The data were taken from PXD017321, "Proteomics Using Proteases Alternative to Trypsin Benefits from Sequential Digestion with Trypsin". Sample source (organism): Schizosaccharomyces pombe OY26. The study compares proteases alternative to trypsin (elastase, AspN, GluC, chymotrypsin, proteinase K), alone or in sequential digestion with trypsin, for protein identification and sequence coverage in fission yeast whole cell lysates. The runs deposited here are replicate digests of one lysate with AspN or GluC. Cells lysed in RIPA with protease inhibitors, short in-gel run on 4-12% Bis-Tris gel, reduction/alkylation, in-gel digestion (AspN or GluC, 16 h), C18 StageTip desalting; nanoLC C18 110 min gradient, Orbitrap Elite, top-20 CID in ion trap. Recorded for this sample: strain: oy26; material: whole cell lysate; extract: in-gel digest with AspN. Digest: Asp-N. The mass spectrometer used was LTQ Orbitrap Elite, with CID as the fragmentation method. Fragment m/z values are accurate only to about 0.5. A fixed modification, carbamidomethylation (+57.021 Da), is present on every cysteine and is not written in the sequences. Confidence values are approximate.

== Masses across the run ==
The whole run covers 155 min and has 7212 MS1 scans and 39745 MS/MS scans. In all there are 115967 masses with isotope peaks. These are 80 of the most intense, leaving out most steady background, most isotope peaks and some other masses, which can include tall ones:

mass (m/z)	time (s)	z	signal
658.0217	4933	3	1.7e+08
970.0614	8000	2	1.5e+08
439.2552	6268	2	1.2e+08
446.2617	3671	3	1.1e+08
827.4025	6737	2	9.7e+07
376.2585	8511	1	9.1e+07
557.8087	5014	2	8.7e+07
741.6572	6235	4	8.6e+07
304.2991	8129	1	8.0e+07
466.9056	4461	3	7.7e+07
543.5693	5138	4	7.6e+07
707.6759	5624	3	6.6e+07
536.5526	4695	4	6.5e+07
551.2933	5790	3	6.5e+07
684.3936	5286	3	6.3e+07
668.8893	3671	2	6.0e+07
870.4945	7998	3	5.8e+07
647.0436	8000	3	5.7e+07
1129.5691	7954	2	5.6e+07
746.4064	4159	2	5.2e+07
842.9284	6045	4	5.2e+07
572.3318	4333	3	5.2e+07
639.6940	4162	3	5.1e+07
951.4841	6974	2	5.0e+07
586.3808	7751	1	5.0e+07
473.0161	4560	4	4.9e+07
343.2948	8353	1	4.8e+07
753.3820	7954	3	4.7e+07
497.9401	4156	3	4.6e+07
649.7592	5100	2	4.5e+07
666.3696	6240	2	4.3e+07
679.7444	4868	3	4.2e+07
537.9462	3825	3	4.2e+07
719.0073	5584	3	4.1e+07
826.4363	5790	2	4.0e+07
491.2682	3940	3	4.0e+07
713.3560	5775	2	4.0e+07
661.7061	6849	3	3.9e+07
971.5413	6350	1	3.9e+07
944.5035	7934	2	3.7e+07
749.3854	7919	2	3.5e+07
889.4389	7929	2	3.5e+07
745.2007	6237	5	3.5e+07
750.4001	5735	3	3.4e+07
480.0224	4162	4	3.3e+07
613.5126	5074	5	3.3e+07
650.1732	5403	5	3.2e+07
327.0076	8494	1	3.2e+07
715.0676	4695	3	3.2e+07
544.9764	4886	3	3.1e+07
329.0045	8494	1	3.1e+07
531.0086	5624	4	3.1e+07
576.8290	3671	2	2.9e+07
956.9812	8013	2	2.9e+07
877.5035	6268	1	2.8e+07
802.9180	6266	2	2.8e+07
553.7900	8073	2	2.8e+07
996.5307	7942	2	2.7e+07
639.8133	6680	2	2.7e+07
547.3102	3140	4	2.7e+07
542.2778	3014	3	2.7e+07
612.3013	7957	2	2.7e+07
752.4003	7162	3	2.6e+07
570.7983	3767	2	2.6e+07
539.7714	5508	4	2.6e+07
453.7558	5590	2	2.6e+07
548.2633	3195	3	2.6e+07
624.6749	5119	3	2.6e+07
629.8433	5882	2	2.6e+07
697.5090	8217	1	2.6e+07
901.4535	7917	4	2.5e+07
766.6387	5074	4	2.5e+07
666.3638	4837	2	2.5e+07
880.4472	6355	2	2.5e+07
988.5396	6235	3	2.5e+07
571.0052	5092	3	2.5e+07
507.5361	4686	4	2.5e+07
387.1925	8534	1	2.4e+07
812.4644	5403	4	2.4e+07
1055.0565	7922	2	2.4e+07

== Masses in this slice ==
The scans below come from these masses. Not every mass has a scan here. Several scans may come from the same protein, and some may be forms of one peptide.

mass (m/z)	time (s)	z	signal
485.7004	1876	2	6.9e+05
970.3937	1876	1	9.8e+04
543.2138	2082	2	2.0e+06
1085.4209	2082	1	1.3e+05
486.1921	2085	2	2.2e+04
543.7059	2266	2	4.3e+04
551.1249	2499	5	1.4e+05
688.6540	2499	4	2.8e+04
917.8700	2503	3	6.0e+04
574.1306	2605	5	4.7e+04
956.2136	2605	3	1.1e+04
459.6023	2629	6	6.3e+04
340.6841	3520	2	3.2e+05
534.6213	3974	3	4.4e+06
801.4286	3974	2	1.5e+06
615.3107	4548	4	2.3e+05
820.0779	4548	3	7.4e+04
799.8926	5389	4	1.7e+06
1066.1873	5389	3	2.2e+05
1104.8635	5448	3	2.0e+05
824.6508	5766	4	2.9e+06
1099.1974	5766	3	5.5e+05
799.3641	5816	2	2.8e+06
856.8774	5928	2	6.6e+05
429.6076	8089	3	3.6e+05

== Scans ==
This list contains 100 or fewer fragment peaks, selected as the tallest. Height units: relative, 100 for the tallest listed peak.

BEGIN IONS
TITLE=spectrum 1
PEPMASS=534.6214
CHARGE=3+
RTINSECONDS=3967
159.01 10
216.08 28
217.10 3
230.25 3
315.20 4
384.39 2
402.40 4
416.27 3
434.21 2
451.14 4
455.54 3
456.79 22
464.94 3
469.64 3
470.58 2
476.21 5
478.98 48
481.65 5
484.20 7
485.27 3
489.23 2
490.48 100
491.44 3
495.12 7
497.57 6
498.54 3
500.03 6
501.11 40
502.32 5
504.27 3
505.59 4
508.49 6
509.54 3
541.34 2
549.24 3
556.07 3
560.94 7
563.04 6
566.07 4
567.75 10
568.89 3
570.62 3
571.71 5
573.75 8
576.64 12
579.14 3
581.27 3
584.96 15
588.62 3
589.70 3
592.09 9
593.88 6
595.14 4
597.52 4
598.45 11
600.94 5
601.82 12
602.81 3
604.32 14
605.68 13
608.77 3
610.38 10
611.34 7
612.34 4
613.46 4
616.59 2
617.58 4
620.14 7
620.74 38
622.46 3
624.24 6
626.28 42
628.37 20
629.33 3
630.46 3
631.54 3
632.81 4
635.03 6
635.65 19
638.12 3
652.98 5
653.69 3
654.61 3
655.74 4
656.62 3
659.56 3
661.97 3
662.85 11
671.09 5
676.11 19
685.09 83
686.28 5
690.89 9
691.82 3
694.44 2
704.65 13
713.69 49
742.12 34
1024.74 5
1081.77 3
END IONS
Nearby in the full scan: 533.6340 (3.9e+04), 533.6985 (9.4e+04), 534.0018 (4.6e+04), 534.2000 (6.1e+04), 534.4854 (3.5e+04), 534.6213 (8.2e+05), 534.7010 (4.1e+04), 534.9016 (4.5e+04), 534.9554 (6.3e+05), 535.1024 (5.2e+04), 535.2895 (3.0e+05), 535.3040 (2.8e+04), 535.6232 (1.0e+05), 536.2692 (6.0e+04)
Fragment matches: 434.21 is y5+, 604.32 is y7+, 628.37 is b6+, 584.96 is b11++, 635.65 is b12++, 685.09 is b13++, 713.69 is b14++, 742.12 is b15++, 159.01 is y2-H2O+, 216.08 is y3-H2O+, 478.98 is y10-H2O++, 592.09 is y12-H2O++, 610.38 is b6-H2O+, 626.28 is b12-H2O++, 676.11 is b13-H2O++, 704.65 is b14-H2O++
Candidate peptides:
  DTKGPEIRTGLTVGGT: 99%
From: Pyruvate kinase (pyk1, Q10208)

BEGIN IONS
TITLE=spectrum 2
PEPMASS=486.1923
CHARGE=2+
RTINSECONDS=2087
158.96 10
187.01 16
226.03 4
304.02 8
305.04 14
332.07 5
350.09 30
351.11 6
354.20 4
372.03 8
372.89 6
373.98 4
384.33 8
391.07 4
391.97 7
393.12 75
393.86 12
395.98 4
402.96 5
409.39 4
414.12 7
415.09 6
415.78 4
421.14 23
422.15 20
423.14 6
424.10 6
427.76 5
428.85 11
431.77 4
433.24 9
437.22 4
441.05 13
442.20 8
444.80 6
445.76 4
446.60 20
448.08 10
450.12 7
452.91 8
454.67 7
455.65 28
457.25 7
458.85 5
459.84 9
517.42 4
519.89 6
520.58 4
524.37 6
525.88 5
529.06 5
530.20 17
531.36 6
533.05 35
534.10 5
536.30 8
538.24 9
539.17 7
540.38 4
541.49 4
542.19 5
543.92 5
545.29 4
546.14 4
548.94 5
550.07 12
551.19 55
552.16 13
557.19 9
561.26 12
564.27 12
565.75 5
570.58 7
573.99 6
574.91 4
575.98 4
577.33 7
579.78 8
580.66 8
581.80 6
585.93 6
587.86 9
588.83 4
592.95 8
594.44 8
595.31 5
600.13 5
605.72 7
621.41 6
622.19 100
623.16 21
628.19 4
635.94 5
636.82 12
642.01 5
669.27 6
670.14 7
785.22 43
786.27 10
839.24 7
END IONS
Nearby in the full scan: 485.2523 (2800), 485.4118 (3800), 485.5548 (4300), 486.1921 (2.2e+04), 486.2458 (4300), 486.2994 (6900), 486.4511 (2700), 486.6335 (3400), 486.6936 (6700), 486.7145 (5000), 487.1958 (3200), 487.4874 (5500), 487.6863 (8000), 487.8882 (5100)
Fragment matches: 422.15 is y3+, 551.19 is y4+, 622.19 is y5+, 785.22 is y6+, 393.12 is y6++, 428.85 is y7++, 187.01 is b2+, 350.09 is b3+, 421.14 is b4+, 550.07 is b5+, 839.24 is y7-NH3+, 332.07 is b3-H2O+, 158.96 is a2+, 351.11 is b3+ M+1, 423.14 is y3+ M+1, 552.16 is y4+ M+1, 623.16 is y5+ M+1, 786.27 is y6+ M+1
Candidate peptides:
  DAYAEKCN[Deamidated]: 99%
From: Pyruvate kinase (pyk1, Q10208)

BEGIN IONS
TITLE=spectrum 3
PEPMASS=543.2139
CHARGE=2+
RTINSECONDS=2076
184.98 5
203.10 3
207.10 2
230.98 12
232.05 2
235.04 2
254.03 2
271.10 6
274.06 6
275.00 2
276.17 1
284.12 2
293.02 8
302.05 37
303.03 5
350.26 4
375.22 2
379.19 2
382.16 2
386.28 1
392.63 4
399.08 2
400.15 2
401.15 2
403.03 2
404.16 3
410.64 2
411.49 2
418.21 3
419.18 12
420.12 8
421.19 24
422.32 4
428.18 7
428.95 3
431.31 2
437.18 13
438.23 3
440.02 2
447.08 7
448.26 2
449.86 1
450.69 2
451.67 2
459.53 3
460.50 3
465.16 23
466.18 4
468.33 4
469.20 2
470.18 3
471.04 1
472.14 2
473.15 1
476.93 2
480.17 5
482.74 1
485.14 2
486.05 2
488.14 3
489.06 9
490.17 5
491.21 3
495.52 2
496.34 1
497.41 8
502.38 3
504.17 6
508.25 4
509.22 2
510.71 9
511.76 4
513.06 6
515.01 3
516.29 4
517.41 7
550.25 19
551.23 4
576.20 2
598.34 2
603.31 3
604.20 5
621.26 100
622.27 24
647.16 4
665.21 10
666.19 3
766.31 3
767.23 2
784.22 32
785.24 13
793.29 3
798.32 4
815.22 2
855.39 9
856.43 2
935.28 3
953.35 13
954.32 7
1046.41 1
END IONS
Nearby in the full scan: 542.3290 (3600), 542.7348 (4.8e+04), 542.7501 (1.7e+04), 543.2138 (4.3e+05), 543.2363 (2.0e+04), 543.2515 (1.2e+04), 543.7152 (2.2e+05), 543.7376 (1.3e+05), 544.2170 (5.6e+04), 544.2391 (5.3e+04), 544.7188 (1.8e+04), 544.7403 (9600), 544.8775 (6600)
Fragment matches: 293.02 is y2+, 421.19 is y3+, 550.25 is y4+, 621.26 is y5+, 784.22 is y6+, 392.63 is y6++, 855.39 is y7+, 428.18 is y7++, 230.98 is b2+, 302.05 is b3+, 465.16 is b4+, 665.21 is b6+, 793.29 is b7+, 953.35 is b8+, 404.16 is y3-NH3+, 603.31 is y5-H2O+, 604.20 is y5-NH3+, 766.31 is y6-H2O+, 419.18 is y7-H2O++, 447.08 is b4-H2O+, 647.16 is b6-H2O+, 935.28 is b8-H2O+, 203.10 is a2+, 274.06 is a3+, 437.18 is a4+, 422.32 is y3+ M+1, 448.26 is b4-H2O+ M+1, 466.18 is b4+ M+1, 551.23 is y4+ M+1, 622.27 is y5+ M+1, 666.19 is b6+ M+1, 785.24 is y6+ M+1, 856.43 is y7+ M+1, 954.32 is b8+ M+1
Candidate peptides:
  DDAYAEKCN: 99%
From: Pyruvate kinase (pyk1, Q10208)

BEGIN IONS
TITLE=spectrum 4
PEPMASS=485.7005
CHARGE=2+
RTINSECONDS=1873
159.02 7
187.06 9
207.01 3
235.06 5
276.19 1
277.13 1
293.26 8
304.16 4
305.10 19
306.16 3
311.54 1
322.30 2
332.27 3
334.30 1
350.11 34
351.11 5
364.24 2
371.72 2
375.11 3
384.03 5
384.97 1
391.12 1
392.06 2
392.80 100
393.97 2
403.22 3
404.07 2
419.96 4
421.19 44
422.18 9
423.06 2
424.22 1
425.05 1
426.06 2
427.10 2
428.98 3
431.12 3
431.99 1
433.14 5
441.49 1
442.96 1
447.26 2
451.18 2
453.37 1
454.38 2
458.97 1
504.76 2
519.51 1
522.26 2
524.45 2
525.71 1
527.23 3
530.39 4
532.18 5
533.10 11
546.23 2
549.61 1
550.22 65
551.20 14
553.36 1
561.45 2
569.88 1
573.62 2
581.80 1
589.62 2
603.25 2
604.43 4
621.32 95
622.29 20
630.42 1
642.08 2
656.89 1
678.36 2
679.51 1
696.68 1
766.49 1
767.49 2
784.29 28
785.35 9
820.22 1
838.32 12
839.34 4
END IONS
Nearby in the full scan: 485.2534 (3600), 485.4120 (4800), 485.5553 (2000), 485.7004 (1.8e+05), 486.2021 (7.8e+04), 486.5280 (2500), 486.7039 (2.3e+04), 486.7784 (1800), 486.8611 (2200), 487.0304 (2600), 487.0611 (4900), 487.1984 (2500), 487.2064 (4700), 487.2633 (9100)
Against scan 2, the neutral mass is about 0.98 Da lighter. The peaks in common include that scan's b2+, b3+ and y6++.
Fragment matches: 293.26 is y2+, 550.22 is y4+, 621.32 is y5+, 784.29 is y6+, 392.80 is y6++, 187.06 is b2+, 350.11 is b3+, 838.32 is b7+, 603.25 is y5-H2O+, 332.27 is b3-H2O+, 159.02 is a2+, 421.19 is y3+ or b4+, 351.11 is b3+ M+1, 551.20 is y4+ M+1, 622.29 is y5+ M+1, 785.35 is y6+ M+1, 839.34 is b7+ M+1
Candidate peptides:
  DAYAEKCN: 99%
From: Pyruvate kinase (pyk1, Q10208)

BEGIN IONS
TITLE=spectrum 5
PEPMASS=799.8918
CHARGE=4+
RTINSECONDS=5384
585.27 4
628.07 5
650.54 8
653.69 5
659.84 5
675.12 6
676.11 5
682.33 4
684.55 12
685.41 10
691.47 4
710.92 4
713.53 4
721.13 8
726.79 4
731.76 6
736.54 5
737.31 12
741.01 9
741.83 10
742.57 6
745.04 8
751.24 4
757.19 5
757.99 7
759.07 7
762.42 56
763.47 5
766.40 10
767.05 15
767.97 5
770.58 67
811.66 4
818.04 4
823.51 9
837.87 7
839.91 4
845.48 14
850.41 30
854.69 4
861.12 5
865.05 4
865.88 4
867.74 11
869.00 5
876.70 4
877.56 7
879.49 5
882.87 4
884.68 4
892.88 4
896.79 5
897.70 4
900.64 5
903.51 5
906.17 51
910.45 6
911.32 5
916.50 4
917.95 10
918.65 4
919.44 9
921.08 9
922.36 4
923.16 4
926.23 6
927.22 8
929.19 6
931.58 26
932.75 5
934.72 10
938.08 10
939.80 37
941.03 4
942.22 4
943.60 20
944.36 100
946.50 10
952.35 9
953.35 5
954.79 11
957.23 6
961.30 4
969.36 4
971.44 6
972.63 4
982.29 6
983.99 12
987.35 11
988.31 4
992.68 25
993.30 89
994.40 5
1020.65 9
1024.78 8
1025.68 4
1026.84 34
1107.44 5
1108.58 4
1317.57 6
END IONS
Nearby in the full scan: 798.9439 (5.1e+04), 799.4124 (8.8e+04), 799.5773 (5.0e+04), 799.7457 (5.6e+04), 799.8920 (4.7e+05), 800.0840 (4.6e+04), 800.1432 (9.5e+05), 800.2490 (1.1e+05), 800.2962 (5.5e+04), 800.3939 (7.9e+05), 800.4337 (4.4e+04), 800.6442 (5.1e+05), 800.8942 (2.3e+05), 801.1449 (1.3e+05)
Fragment matches: 741.83 is b15++, 850.41 is b17++, 931.58 is b18++, 993.30 is b28+++, 1026.84 is b29+++, 906.17 is b26+++ or y17-H2O++
Candidate peptides:
  DTKGPEIRTGLTVGGTDYPISSGHEM[Oxidation]IFTT: 99%
From: Pyruvate kinase (pyk1, Q10208)

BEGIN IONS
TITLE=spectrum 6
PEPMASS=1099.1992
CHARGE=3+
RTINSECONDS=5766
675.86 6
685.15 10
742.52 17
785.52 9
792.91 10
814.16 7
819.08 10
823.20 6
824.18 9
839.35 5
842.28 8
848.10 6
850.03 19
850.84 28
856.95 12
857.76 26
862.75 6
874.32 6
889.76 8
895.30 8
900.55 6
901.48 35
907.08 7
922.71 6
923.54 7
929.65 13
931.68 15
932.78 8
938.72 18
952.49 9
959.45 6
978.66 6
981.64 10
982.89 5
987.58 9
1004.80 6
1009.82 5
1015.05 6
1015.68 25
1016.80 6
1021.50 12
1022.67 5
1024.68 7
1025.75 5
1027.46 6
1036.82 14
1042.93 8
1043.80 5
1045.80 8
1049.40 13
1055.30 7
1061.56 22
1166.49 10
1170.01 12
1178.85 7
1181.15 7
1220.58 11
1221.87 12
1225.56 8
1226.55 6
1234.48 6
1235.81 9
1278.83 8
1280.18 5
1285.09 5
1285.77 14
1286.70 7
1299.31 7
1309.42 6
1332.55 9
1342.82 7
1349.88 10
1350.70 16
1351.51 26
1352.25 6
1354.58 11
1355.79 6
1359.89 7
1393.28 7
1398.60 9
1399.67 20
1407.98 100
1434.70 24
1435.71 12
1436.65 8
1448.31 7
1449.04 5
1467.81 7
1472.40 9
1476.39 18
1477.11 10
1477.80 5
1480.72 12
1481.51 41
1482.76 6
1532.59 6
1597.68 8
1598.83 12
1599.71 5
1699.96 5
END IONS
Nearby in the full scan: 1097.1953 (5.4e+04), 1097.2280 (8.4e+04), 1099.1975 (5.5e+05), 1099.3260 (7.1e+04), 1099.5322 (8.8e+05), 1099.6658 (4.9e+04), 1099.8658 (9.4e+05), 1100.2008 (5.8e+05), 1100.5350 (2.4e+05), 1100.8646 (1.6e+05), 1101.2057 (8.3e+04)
Fragment matches: 1434.70 is y13+, 1597.68 is y14+, 856.95 is y15++, 1399.67 is y26++, 1476.39 is y28++, 685.15 is b13++, 1482.76 is b15+, 792.91 is b16++, 850.03 is b17++, 931.68 is b18++, 1036.82 is b20++, 1220.58 is b24++, 1285.09 is b25++, 938.72 is b27+++, 1480.72 is b28++, 1350.70 is b26++ or b13-H2O+, 1435.71 is y13+ M+1
Candidate peptides:
  DTKGPEIRTGLTVGGTDYPISSGHEMIFTTD: 90%
From: Pyruvate kinase (pyk1, Q10208)

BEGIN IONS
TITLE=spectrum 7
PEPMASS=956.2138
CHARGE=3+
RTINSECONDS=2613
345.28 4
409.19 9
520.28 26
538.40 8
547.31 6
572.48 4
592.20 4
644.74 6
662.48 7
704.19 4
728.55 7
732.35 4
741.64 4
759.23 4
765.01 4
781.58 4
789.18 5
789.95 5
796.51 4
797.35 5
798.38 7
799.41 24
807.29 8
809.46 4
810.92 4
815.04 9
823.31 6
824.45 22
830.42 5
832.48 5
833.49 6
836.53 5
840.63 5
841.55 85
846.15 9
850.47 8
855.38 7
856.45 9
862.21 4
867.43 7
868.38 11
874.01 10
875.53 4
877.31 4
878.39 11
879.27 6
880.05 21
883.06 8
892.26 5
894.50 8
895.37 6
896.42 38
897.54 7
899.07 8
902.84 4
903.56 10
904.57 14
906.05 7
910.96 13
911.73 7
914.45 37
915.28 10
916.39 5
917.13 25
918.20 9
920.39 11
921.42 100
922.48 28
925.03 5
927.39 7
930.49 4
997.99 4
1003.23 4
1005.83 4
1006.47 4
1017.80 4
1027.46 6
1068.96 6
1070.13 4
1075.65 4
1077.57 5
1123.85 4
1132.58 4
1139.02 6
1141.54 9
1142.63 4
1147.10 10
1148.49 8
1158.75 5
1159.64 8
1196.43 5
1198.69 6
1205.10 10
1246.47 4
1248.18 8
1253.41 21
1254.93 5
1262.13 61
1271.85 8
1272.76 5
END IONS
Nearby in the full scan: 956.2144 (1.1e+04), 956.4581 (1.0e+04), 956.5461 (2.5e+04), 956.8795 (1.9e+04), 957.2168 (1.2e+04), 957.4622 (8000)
Fragment matches: 345.28 is y3+, 572.48 is y5+, 728.55 is y7+, 856.45 is y8+, 1158.75 is y11+, 1271.85 is y12+, 1205.10 is b22++, 1262.13 is b23++, 841.55 is b23+++, 846.15 is b15-H2O++, 1141.54 is y21++ or y11-NH3+, 1272.76 is y12+ M+1
Candidate peptides:
  DDKNLKVRVNNNGKISSKKGVNLPKT: 99%
From: Pyruvate kinase (pyk1, Q10208)

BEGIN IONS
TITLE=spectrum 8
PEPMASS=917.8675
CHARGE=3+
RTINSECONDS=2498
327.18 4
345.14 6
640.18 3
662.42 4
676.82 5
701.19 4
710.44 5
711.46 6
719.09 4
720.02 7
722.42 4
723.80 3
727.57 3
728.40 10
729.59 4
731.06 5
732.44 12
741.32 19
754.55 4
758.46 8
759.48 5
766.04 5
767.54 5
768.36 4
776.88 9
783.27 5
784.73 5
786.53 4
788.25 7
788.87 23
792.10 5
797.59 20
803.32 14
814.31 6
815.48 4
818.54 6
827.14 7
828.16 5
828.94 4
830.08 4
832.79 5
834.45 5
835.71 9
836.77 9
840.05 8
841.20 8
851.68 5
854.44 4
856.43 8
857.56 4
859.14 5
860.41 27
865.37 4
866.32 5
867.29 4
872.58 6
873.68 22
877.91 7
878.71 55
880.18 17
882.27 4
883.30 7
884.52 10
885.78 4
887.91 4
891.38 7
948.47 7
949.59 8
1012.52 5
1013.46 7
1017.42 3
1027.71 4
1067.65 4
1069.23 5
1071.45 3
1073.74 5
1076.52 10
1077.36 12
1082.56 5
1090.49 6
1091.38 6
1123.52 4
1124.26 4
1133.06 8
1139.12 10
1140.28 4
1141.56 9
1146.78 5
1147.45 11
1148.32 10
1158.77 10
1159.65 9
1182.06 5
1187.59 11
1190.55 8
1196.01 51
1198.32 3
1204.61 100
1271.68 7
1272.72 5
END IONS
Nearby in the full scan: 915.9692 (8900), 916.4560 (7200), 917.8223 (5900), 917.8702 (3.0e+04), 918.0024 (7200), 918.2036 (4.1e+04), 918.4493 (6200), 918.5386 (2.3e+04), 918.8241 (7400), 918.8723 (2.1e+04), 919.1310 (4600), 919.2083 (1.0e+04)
Against scan 7, the neutral mass is about 115.04 Da lighter. Shared peaks include that scan's y3+, y7+, y8+, y11+ and y12+. Moved by the same mass, divided by the ion's charge: that scan's b23++ to 1204.61 (b22++ here), b23+++ to 803.32 (b22+++ here).
Fragment matches: 345.14 is y3+, 728.40 is y7+, 856.43 is y8+, 1158.77 is y11+, 1271.68 is y12+, 1077.36 is y20++, 854.44 is b7+, 1067.65 is b9+, 741.32 is b13++, 797.59 is b14++, 841.20 is b15++, 884.52 is b16++, 1204.61 is b22++, 803.32 is b22+++, 835.71 is b23+++, 1196.01 is b22-NH3++, 1139.12 is b21-NH3++ or b21-H2O++, 1141.56 is y21++ or y11-NH3+, 729.59 is y7+ M+1, 857.56 is y8+ M+1, 1159.65 is y11+ M+1, 1272.72 is y12+ M+1
Candidate peptides:
  DKNLKVRVNNNGKISSKKGVNLPKT: 99%
From: Pyruvate kinase (pyk1, Q10208)

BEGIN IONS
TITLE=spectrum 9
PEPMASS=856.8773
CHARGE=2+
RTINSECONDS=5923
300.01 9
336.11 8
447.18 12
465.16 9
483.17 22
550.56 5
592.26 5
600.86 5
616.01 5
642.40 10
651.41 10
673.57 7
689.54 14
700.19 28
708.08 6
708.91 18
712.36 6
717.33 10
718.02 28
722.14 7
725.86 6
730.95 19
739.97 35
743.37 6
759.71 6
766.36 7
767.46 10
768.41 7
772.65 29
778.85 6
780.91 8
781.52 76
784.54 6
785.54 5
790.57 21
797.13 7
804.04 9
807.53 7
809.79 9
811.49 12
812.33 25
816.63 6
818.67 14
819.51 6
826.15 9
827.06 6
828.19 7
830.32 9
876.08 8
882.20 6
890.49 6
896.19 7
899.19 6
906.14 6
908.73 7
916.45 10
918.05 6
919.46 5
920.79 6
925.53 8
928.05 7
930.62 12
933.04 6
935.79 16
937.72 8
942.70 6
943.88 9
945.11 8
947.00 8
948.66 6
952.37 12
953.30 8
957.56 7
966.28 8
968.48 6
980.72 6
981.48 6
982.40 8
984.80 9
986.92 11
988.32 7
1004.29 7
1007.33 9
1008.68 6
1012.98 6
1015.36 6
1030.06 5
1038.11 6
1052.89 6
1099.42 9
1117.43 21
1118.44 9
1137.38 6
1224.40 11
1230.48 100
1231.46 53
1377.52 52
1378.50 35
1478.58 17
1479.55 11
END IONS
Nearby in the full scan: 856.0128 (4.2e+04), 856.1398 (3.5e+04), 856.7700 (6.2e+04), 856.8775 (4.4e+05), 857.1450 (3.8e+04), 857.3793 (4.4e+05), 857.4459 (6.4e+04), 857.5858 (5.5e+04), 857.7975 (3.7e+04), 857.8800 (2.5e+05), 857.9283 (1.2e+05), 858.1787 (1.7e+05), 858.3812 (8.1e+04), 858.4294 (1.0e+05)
Fragment matches: 336.11 is y3+, 483.17 is y4+, 1137.38 is y10+, 1224.40 is y11+, 718.02 is y13++, 1117.43 is b10+, 1230.48 is b11+, 1377.52 is b12+, 1478.58 is b13+, 739.97 is b13++, 465.16 is y4-H2O+, 708.91 is y13-H2O++, 968.48 is b9-H2O+, 1099.42 is b10-H2O+, 781.52 is b14-H2O++, 1118.44 is b10+ M+1, 1231.46 is b11+ M+1, 1378.50 is b12+ M+1, 1479.55 is b13+ M+1
Candidate peptides:
  DYPISSGHEMIFTTD: 99%
From: Pyruvate kinase (pyk1, Q10208)

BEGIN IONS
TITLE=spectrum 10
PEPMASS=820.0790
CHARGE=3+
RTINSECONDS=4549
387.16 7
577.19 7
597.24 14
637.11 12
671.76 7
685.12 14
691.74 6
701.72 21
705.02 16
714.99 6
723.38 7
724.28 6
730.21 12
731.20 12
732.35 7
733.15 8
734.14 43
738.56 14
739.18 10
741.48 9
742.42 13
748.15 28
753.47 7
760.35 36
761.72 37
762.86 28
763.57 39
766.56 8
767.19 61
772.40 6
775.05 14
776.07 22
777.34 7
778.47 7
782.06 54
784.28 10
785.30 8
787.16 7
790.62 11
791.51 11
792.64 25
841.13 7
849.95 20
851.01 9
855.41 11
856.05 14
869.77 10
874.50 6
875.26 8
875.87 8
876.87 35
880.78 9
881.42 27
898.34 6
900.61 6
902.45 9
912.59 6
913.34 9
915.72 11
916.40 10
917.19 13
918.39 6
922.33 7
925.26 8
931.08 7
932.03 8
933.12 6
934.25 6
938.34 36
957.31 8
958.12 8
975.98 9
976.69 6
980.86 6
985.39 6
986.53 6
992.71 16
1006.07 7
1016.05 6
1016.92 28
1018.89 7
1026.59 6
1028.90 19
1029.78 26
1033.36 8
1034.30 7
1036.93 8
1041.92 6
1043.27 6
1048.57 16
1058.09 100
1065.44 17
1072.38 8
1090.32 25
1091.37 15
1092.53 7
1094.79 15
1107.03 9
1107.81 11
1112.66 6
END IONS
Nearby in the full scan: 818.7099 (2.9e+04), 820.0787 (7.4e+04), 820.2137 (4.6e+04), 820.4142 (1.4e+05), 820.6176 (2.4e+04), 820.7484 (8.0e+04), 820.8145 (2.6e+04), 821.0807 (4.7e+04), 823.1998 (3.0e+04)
Compared with scan 6, the neutral mass is about 837.36 Da lighter. Recurring here: that scan's b13++, b16++, b17++ and b20++. Shifted by that mass: scan 6's y13+ to 597.24 (y6+ here), y14+ to 760.35 (y7+ here).
Fragment matches: 387.16 is y4+, 597.24 is y6+, 760.35 is y7+, 875.26 is y8+, 1033.36 is y10+, 1090.32 is y11+, 1028.90 is y20++, 741.48 is b7+, 685.12 is b13++, 792.64 is b16++, 849.95 is b17++, 1036.93 is b20++, 723.38 is b7-H2O+, 1091.37 is y11+ M+1
Candidate peptides:
  DTKGPEIRTGLTVGGTDYPISSGH: 99%
From: Pyruvate kinase (pyk1, Q10208)

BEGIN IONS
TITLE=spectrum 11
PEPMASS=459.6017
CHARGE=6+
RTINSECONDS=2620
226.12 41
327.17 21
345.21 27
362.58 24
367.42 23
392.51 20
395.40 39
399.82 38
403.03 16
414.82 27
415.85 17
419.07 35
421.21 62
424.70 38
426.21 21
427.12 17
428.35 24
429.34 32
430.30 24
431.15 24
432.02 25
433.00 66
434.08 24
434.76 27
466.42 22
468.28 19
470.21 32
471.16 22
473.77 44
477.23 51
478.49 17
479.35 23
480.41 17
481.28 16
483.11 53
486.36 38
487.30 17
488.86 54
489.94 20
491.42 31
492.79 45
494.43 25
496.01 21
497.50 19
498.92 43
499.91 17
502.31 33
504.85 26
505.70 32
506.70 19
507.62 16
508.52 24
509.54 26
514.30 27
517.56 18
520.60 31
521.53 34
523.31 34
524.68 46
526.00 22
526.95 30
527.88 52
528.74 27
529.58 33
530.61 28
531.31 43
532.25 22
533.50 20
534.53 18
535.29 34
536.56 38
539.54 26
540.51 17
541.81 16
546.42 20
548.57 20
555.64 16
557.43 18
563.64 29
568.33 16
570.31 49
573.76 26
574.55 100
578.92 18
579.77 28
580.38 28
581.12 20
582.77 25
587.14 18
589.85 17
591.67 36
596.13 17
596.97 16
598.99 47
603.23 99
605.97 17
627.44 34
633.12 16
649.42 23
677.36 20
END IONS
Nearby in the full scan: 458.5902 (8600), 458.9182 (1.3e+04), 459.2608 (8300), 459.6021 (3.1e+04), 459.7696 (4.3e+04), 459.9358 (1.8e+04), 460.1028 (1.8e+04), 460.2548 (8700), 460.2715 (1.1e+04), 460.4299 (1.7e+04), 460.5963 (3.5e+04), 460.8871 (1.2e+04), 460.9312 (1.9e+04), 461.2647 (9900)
Fragment matches: 345.21 is y3+
Candidate peptides:
  DKNLKVRVNNN[Deamidated]GKISSKKGVNLPKT: 50%
  DKNLKVRVNN[Deamidated]NGKISSKKGVNLPKT: 20%
  DKNLKVRVN[Deamidated]NNGKISSKKGVNLPKT: 15%
  DKNLKVRVNNNGKISSKKGVN[Deamidated]LPKT: 10%
The fragments leave the site open.
From: Pyruvate kinase (pyk1, Q10208)

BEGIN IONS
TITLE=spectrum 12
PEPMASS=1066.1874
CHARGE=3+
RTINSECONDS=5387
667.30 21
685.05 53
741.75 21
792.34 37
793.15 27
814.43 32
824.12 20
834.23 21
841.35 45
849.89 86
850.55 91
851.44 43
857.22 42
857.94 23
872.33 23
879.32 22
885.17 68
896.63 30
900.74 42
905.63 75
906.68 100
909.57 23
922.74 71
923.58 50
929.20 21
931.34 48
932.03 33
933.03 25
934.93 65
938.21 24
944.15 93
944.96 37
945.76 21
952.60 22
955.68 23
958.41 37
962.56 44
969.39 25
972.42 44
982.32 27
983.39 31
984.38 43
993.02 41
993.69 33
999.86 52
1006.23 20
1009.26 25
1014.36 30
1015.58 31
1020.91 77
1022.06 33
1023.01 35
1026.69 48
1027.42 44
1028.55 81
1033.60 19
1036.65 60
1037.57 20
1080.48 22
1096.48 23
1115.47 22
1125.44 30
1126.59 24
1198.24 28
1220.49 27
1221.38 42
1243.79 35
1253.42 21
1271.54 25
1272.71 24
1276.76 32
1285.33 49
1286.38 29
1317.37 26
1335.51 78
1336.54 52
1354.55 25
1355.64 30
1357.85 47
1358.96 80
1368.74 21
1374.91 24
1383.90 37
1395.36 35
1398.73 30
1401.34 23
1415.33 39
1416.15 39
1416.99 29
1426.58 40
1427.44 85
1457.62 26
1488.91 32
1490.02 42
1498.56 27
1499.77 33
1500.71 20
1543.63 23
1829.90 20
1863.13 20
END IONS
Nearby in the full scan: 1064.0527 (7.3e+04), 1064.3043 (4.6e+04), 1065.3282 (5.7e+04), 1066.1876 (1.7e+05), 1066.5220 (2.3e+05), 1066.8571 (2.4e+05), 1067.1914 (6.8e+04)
The same neutral mass as scan 5, at another charge and at about the same time. Recurring here: scan 5's b18++, b28+++ and b29+++.
Fragment matches: 1125.44 is y10+, 1335.51 is y12+, 1498.56 is y13+, 857.94 is y15++, 1426.58 is y27++, 1368.74 is b13+, 685.05 is b13++, 792.34 is b16++, 849.89 is b17++, 931.34 is b18++, 1036.65 is b20++, 1080.48 is b21++, 1358.96 is b26++, 1415.33 is b27++, 1488.91 is b28++, 993.02 is b28+++, 1026.69 is b29+++, 955.68 is y18-H2O++, 1006.23 is y19-H2O++, 1220.49 is b24++ or y11-H2O+, 1285.33 is y24++ or b25++, 1126.59 is y10+ M+1, 1336.54 is y12+ M+1
Candidate peptides:
  DTKGPEIRTGLTVGGTDYPISSGHEM[Oxidation]IFTT: 90%
From: Pyruvate kinase (pyk1, Q10208)

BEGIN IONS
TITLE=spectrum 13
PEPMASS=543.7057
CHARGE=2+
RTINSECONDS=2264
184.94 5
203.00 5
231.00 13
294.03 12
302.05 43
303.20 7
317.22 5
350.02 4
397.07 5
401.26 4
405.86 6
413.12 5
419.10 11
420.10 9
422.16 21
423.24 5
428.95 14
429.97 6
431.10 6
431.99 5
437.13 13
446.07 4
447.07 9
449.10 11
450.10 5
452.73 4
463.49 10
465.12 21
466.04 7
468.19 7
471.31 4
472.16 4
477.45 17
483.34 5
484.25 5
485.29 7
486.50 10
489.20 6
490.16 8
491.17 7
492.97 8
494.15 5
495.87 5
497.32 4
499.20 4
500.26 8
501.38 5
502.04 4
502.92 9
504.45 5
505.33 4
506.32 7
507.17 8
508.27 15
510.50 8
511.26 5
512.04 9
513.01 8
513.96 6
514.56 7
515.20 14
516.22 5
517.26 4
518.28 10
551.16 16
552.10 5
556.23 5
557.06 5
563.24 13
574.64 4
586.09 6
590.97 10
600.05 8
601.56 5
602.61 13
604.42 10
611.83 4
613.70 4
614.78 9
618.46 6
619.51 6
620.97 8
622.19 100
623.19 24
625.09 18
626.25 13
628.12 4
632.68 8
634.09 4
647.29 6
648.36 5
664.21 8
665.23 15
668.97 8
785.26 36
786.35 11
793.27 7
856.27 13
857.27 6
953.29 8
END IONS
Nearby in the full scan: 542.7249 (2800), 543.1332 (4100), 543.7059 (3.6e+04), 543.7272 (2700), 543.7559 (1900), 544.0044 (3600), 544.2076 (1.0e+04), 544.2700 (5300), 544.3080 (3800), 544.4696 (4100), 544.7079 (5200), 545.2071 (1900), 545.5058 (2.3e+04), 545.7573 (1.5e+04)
Against scan 3, the neutral mass is about 0.98 Da heavier. The peaks in common include that scan's b2+, b3+, b4+, b6+ and b7+.
Fragment matches: 294.03 is y2+, 422.16 is y3+, 551.16 is y4+, 622.19 is y5+, 785.26 is y6+, 856.27 is y7+, 231.00 is b2+, 302.05 is b3+, 465.12 is b4+, 665.23 is b6+, 793.27 is b7+, 447.07 is b4-H2O+, 203.00 is a2+, 437.13 is a4+, 423.24 is y3+ M+1, 466.04 is b4+ M+1, 552.10 is y4+ M+1, 623.19 is y5+ M+1, 786.35 is y6+ M+1, 857.27 is y7+ M+1
Candidate peptides:
  DDAYAEKCN[Deamidated]: 99%
From: Pyruvate kinase (pyk1, Q10208)

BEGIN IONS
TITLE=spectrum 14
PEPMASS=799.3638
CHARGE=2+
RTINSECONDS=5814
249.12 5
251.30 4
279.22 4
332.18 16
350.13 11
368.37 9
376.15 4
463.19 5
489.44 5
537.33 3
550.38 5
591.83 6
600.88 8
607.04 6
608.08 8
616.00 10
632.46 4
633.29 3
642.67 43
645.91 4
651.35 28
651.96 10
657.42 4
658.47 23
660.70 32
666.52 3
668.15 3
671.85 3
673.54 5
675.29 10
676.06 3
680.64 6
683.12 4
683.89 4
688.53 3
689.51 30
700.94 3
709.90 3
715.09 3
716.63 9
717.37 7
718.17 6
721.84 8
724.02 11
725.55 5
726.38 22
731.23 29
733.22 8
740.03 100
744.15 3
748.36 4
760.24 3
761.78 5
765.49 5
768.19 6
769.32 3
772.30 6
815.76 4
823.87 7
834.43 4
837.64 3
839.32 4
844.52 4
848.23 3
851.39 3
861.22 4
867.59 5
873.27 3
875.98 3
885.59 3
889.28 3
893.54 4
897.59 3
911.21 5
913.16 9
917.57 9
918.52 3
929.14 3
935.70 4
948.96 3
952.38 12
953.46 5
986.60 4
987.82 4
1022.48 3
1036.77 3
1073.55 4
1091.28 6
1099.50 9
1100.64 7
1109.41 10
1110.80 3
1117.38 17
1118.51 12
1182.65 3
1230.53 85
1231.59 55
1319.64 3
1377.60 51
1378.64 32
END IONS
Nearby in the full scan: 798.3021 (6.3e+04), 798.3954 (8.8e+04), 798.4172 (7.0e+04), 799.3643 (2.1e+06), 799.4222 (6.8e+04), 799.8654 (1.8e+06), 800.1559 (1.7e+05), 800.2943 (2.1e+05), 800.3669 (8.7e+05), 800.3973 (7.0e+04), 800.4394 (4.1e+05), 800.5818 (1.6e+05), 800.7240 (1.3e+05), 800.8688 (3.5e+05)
Against scan 9, the neutral mass is about 115.03 Da lighter. Recurring here: that scan's b10+, b11+, b12+ and b13++. Moved by the same mass, divided by the ion's charge: scan 9's y4+ to 368.37 (y3+ here), y10+ to 1022.48 (y9+ here), y11+ to 1109.41 (y10+ here), y13++ to 660.70 (y12++ here).
Fragment matches: 368.37 is y3+, 1022.48 is y9+, 1109.41 is y10+, 1319.64 is y12+, 660.70 is y12++, 279.22 is b2+, 376.15 is b3+, 986.60 is b9+, 1117.38 is b10+, 1230.53 is b11+, 616.00 is b11++, 1377.60 is b12+, 689.51 is b12++, 740.03 is b13++, 350.13 is y3-H2O+, 463.19 is y4-H2O+, 651.35 is y12-H2O++, 839.32 is b8-H2O+, 1099.50 is b10-H2O+, 1100.64 is b10-H2O+ M+1, 1118.51 is b10+ M+1, 1231.59 is b11+ M+1, 1378.64 is b12+ M+1
Candidate peptides:
  DYPISSGHEMIFTT: 99%
From: Pyruvate kinase (pyk1, Q10208)

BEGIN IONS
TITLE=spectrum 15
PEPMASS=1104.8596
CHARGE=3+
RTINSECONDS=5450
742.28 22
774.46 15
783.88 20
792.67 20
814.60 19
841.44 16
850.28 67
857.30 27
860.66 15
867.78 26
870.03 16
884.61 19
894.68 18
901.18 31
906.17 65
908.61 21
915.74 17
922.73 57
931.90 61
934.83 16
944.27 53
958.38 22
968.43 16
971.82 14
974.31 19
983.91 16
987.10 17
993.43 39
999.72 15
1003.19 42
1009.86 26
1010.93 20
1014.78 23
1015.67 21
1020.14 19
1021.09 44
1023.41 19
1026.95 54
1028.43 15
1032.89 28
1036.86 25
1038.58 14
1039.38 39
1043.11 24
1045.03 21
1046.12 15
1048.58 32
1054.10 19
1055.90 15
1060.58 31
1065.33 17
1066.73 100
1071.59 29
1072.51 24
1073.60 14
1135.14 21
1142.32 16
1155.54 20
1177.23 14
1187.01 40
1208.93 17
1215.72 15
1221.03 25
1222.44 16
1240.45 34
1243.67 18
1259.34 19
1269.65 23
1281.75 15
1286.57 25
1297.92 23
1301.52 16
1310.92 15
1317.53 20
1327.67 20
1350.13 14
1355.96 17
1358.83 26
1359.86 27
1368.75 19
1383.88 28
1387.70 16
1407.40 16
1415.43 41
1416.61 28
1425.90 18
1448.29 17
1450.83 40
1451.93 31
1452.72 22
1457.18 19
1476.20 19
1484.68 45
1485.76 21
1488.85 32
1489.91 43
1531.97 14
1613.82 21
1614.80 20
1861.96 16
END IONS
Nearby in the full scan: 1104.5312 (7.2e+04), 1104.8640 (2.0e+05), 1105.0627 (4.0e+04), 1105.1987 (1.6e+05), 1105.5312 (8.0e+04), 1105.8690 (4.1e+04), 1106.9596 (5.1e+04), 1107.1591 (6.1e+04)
Fragment matches: -
Candidate peptides: unidentified

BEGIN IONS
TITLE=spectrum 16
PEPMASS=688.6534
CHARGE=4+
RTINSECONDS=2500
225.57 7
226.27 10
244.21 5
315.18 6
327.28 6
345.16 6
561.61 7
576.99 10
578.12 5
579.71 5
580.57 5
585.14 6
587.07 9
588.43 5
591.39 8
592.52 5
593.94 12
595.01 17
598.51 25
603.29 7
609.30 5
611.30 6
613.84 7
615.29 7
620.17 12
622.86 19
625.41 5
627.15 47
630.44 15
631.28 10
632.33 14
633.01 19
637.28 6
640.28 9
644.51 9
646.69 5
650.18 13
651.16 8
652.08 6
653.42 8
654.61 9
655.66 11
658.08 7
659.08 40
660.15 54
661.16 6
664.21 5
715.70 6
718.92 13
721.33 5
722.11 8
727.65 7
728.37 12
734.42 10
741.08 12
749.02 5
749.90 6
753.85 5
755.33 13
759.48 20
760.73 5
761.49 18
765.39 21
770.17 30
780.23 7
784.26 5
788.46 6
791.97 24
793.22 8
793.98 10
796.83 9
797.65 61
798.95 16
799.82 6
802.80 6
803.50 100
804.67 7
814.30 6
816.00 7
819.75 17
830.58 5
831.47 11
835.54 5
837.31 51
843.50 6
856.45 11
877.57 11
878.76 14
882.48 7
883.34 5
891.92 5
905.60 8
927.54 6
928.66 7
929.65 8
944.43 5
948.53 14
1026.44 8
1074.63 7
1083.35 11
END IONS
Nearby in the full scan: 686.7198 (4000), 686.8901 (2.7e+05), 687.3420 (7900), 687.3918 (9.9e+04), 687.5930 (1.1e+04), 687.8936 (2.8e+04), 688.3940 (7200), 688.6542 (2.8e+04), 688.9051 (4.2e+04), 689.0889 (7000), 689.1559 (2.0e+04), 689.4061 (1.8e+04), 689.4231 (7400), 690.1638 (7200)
Same neutral mass as scan 8, in a different charge state and at about the same time. Shared peaks include that scan's b13++, b14++, b22+++, y3+, y7+ and y8+.
Fragment matches: 345.16 is y3+, 728.37 is y7+, 856.45 is y8+, 798.95 is y22+++, 244.21 is b2+, 741.08 is b13++, 797.65 is b14++, 948.53 is b17++, 633.01 is b17+++, 803.50 is b22+++, 653.42 is y6-H2O+, 837.31 is y23+++ or b7-NH3+
Candidate peptides:
  DKNLKVRVNNNGKISSKKGVNLPKT: 99%
From: Pyruvate kinase (pyk1, Q10208)

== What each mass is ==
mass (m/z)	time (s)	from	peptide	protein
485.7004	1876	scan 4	DAYAEKCN	pyk1
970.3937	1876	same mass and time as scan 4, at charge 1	DAYAEKCN	pyk1
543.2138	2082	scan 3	DDAYAEKCN	pyk1
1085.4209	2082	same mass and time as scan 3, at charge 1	DDAYAEKCN	pyk1
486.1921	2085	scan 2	DAYAEKCN[Deamidated]	pyk1
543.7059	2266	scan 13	DDAYAEKCN[Deamidated]	pyk1
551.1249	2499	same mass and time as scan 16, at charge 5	DKNLKVRVNNNGKISSKKGVNLPKT	pyk1
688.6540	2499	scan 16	DKNLKVRVNNNGKISSKKGVNLPKT	pyk1
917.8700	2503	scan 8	DKNLKVRVNNNGKISSKKGVNLPKT	pyk1
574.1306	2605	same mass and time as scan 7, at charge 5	DDKNLKVRVNNNGKISSKKGVNLPKT	pyk1
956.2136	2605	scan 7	DDKNLKVRVNNNGKISSKKGVNLPKT	pyk1
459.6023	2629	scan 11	DKNLKVRVNNN[Deamidated]GKISSKKGVNLPKT (site uncertain)	pyk1
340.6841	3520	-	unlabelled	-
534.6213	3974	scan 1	DTKGPEIRTGLTVGGT	pyk1
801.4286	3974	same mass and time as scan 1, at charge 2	DTKGPEIRTGLTVGGT	pyk1
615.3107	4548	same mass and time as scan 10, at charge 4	DTKGPEIRTGLTVGGTDYPISSGH	pyk1
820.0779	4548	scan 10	DTKGPEIRTGLTVGGTDYPISSGH	pyk1
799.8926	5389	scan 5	DTKGPEIRTGLTVGGTDYPISSGHEM[Oxidation]IFTT	pyk1
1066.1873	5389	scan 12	DTKGPEIRTGLTVGGTDYPISSGHEM[Oxidation]IFTT	pyk1
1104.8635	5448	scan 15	unlabelled	-
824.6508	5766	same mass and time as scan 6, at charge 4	DTKGPEIRTGLTVGGTDYPISSGHEMIFTTD	pyk1
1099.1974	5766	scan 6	DTKGPEIRTGLTVGGTDYPISSGHEMIFTTD	pyk1
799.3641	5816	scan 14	DYPISSGHEMIFTT	pyk1
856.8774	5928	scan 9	DYPISSGHEMIFTTD	pyk1
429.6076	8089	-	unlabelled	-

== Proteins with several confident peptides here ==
- Scans 1, 2, 3, 4, 5, 6, 7, 8, 9, 10, 11, 12, 13, 14 and 16: 10 peptides of Pyruvate kinase (pyk1, Q10208). These scans cover residues 91-129 and 166-191 of its 509 residues.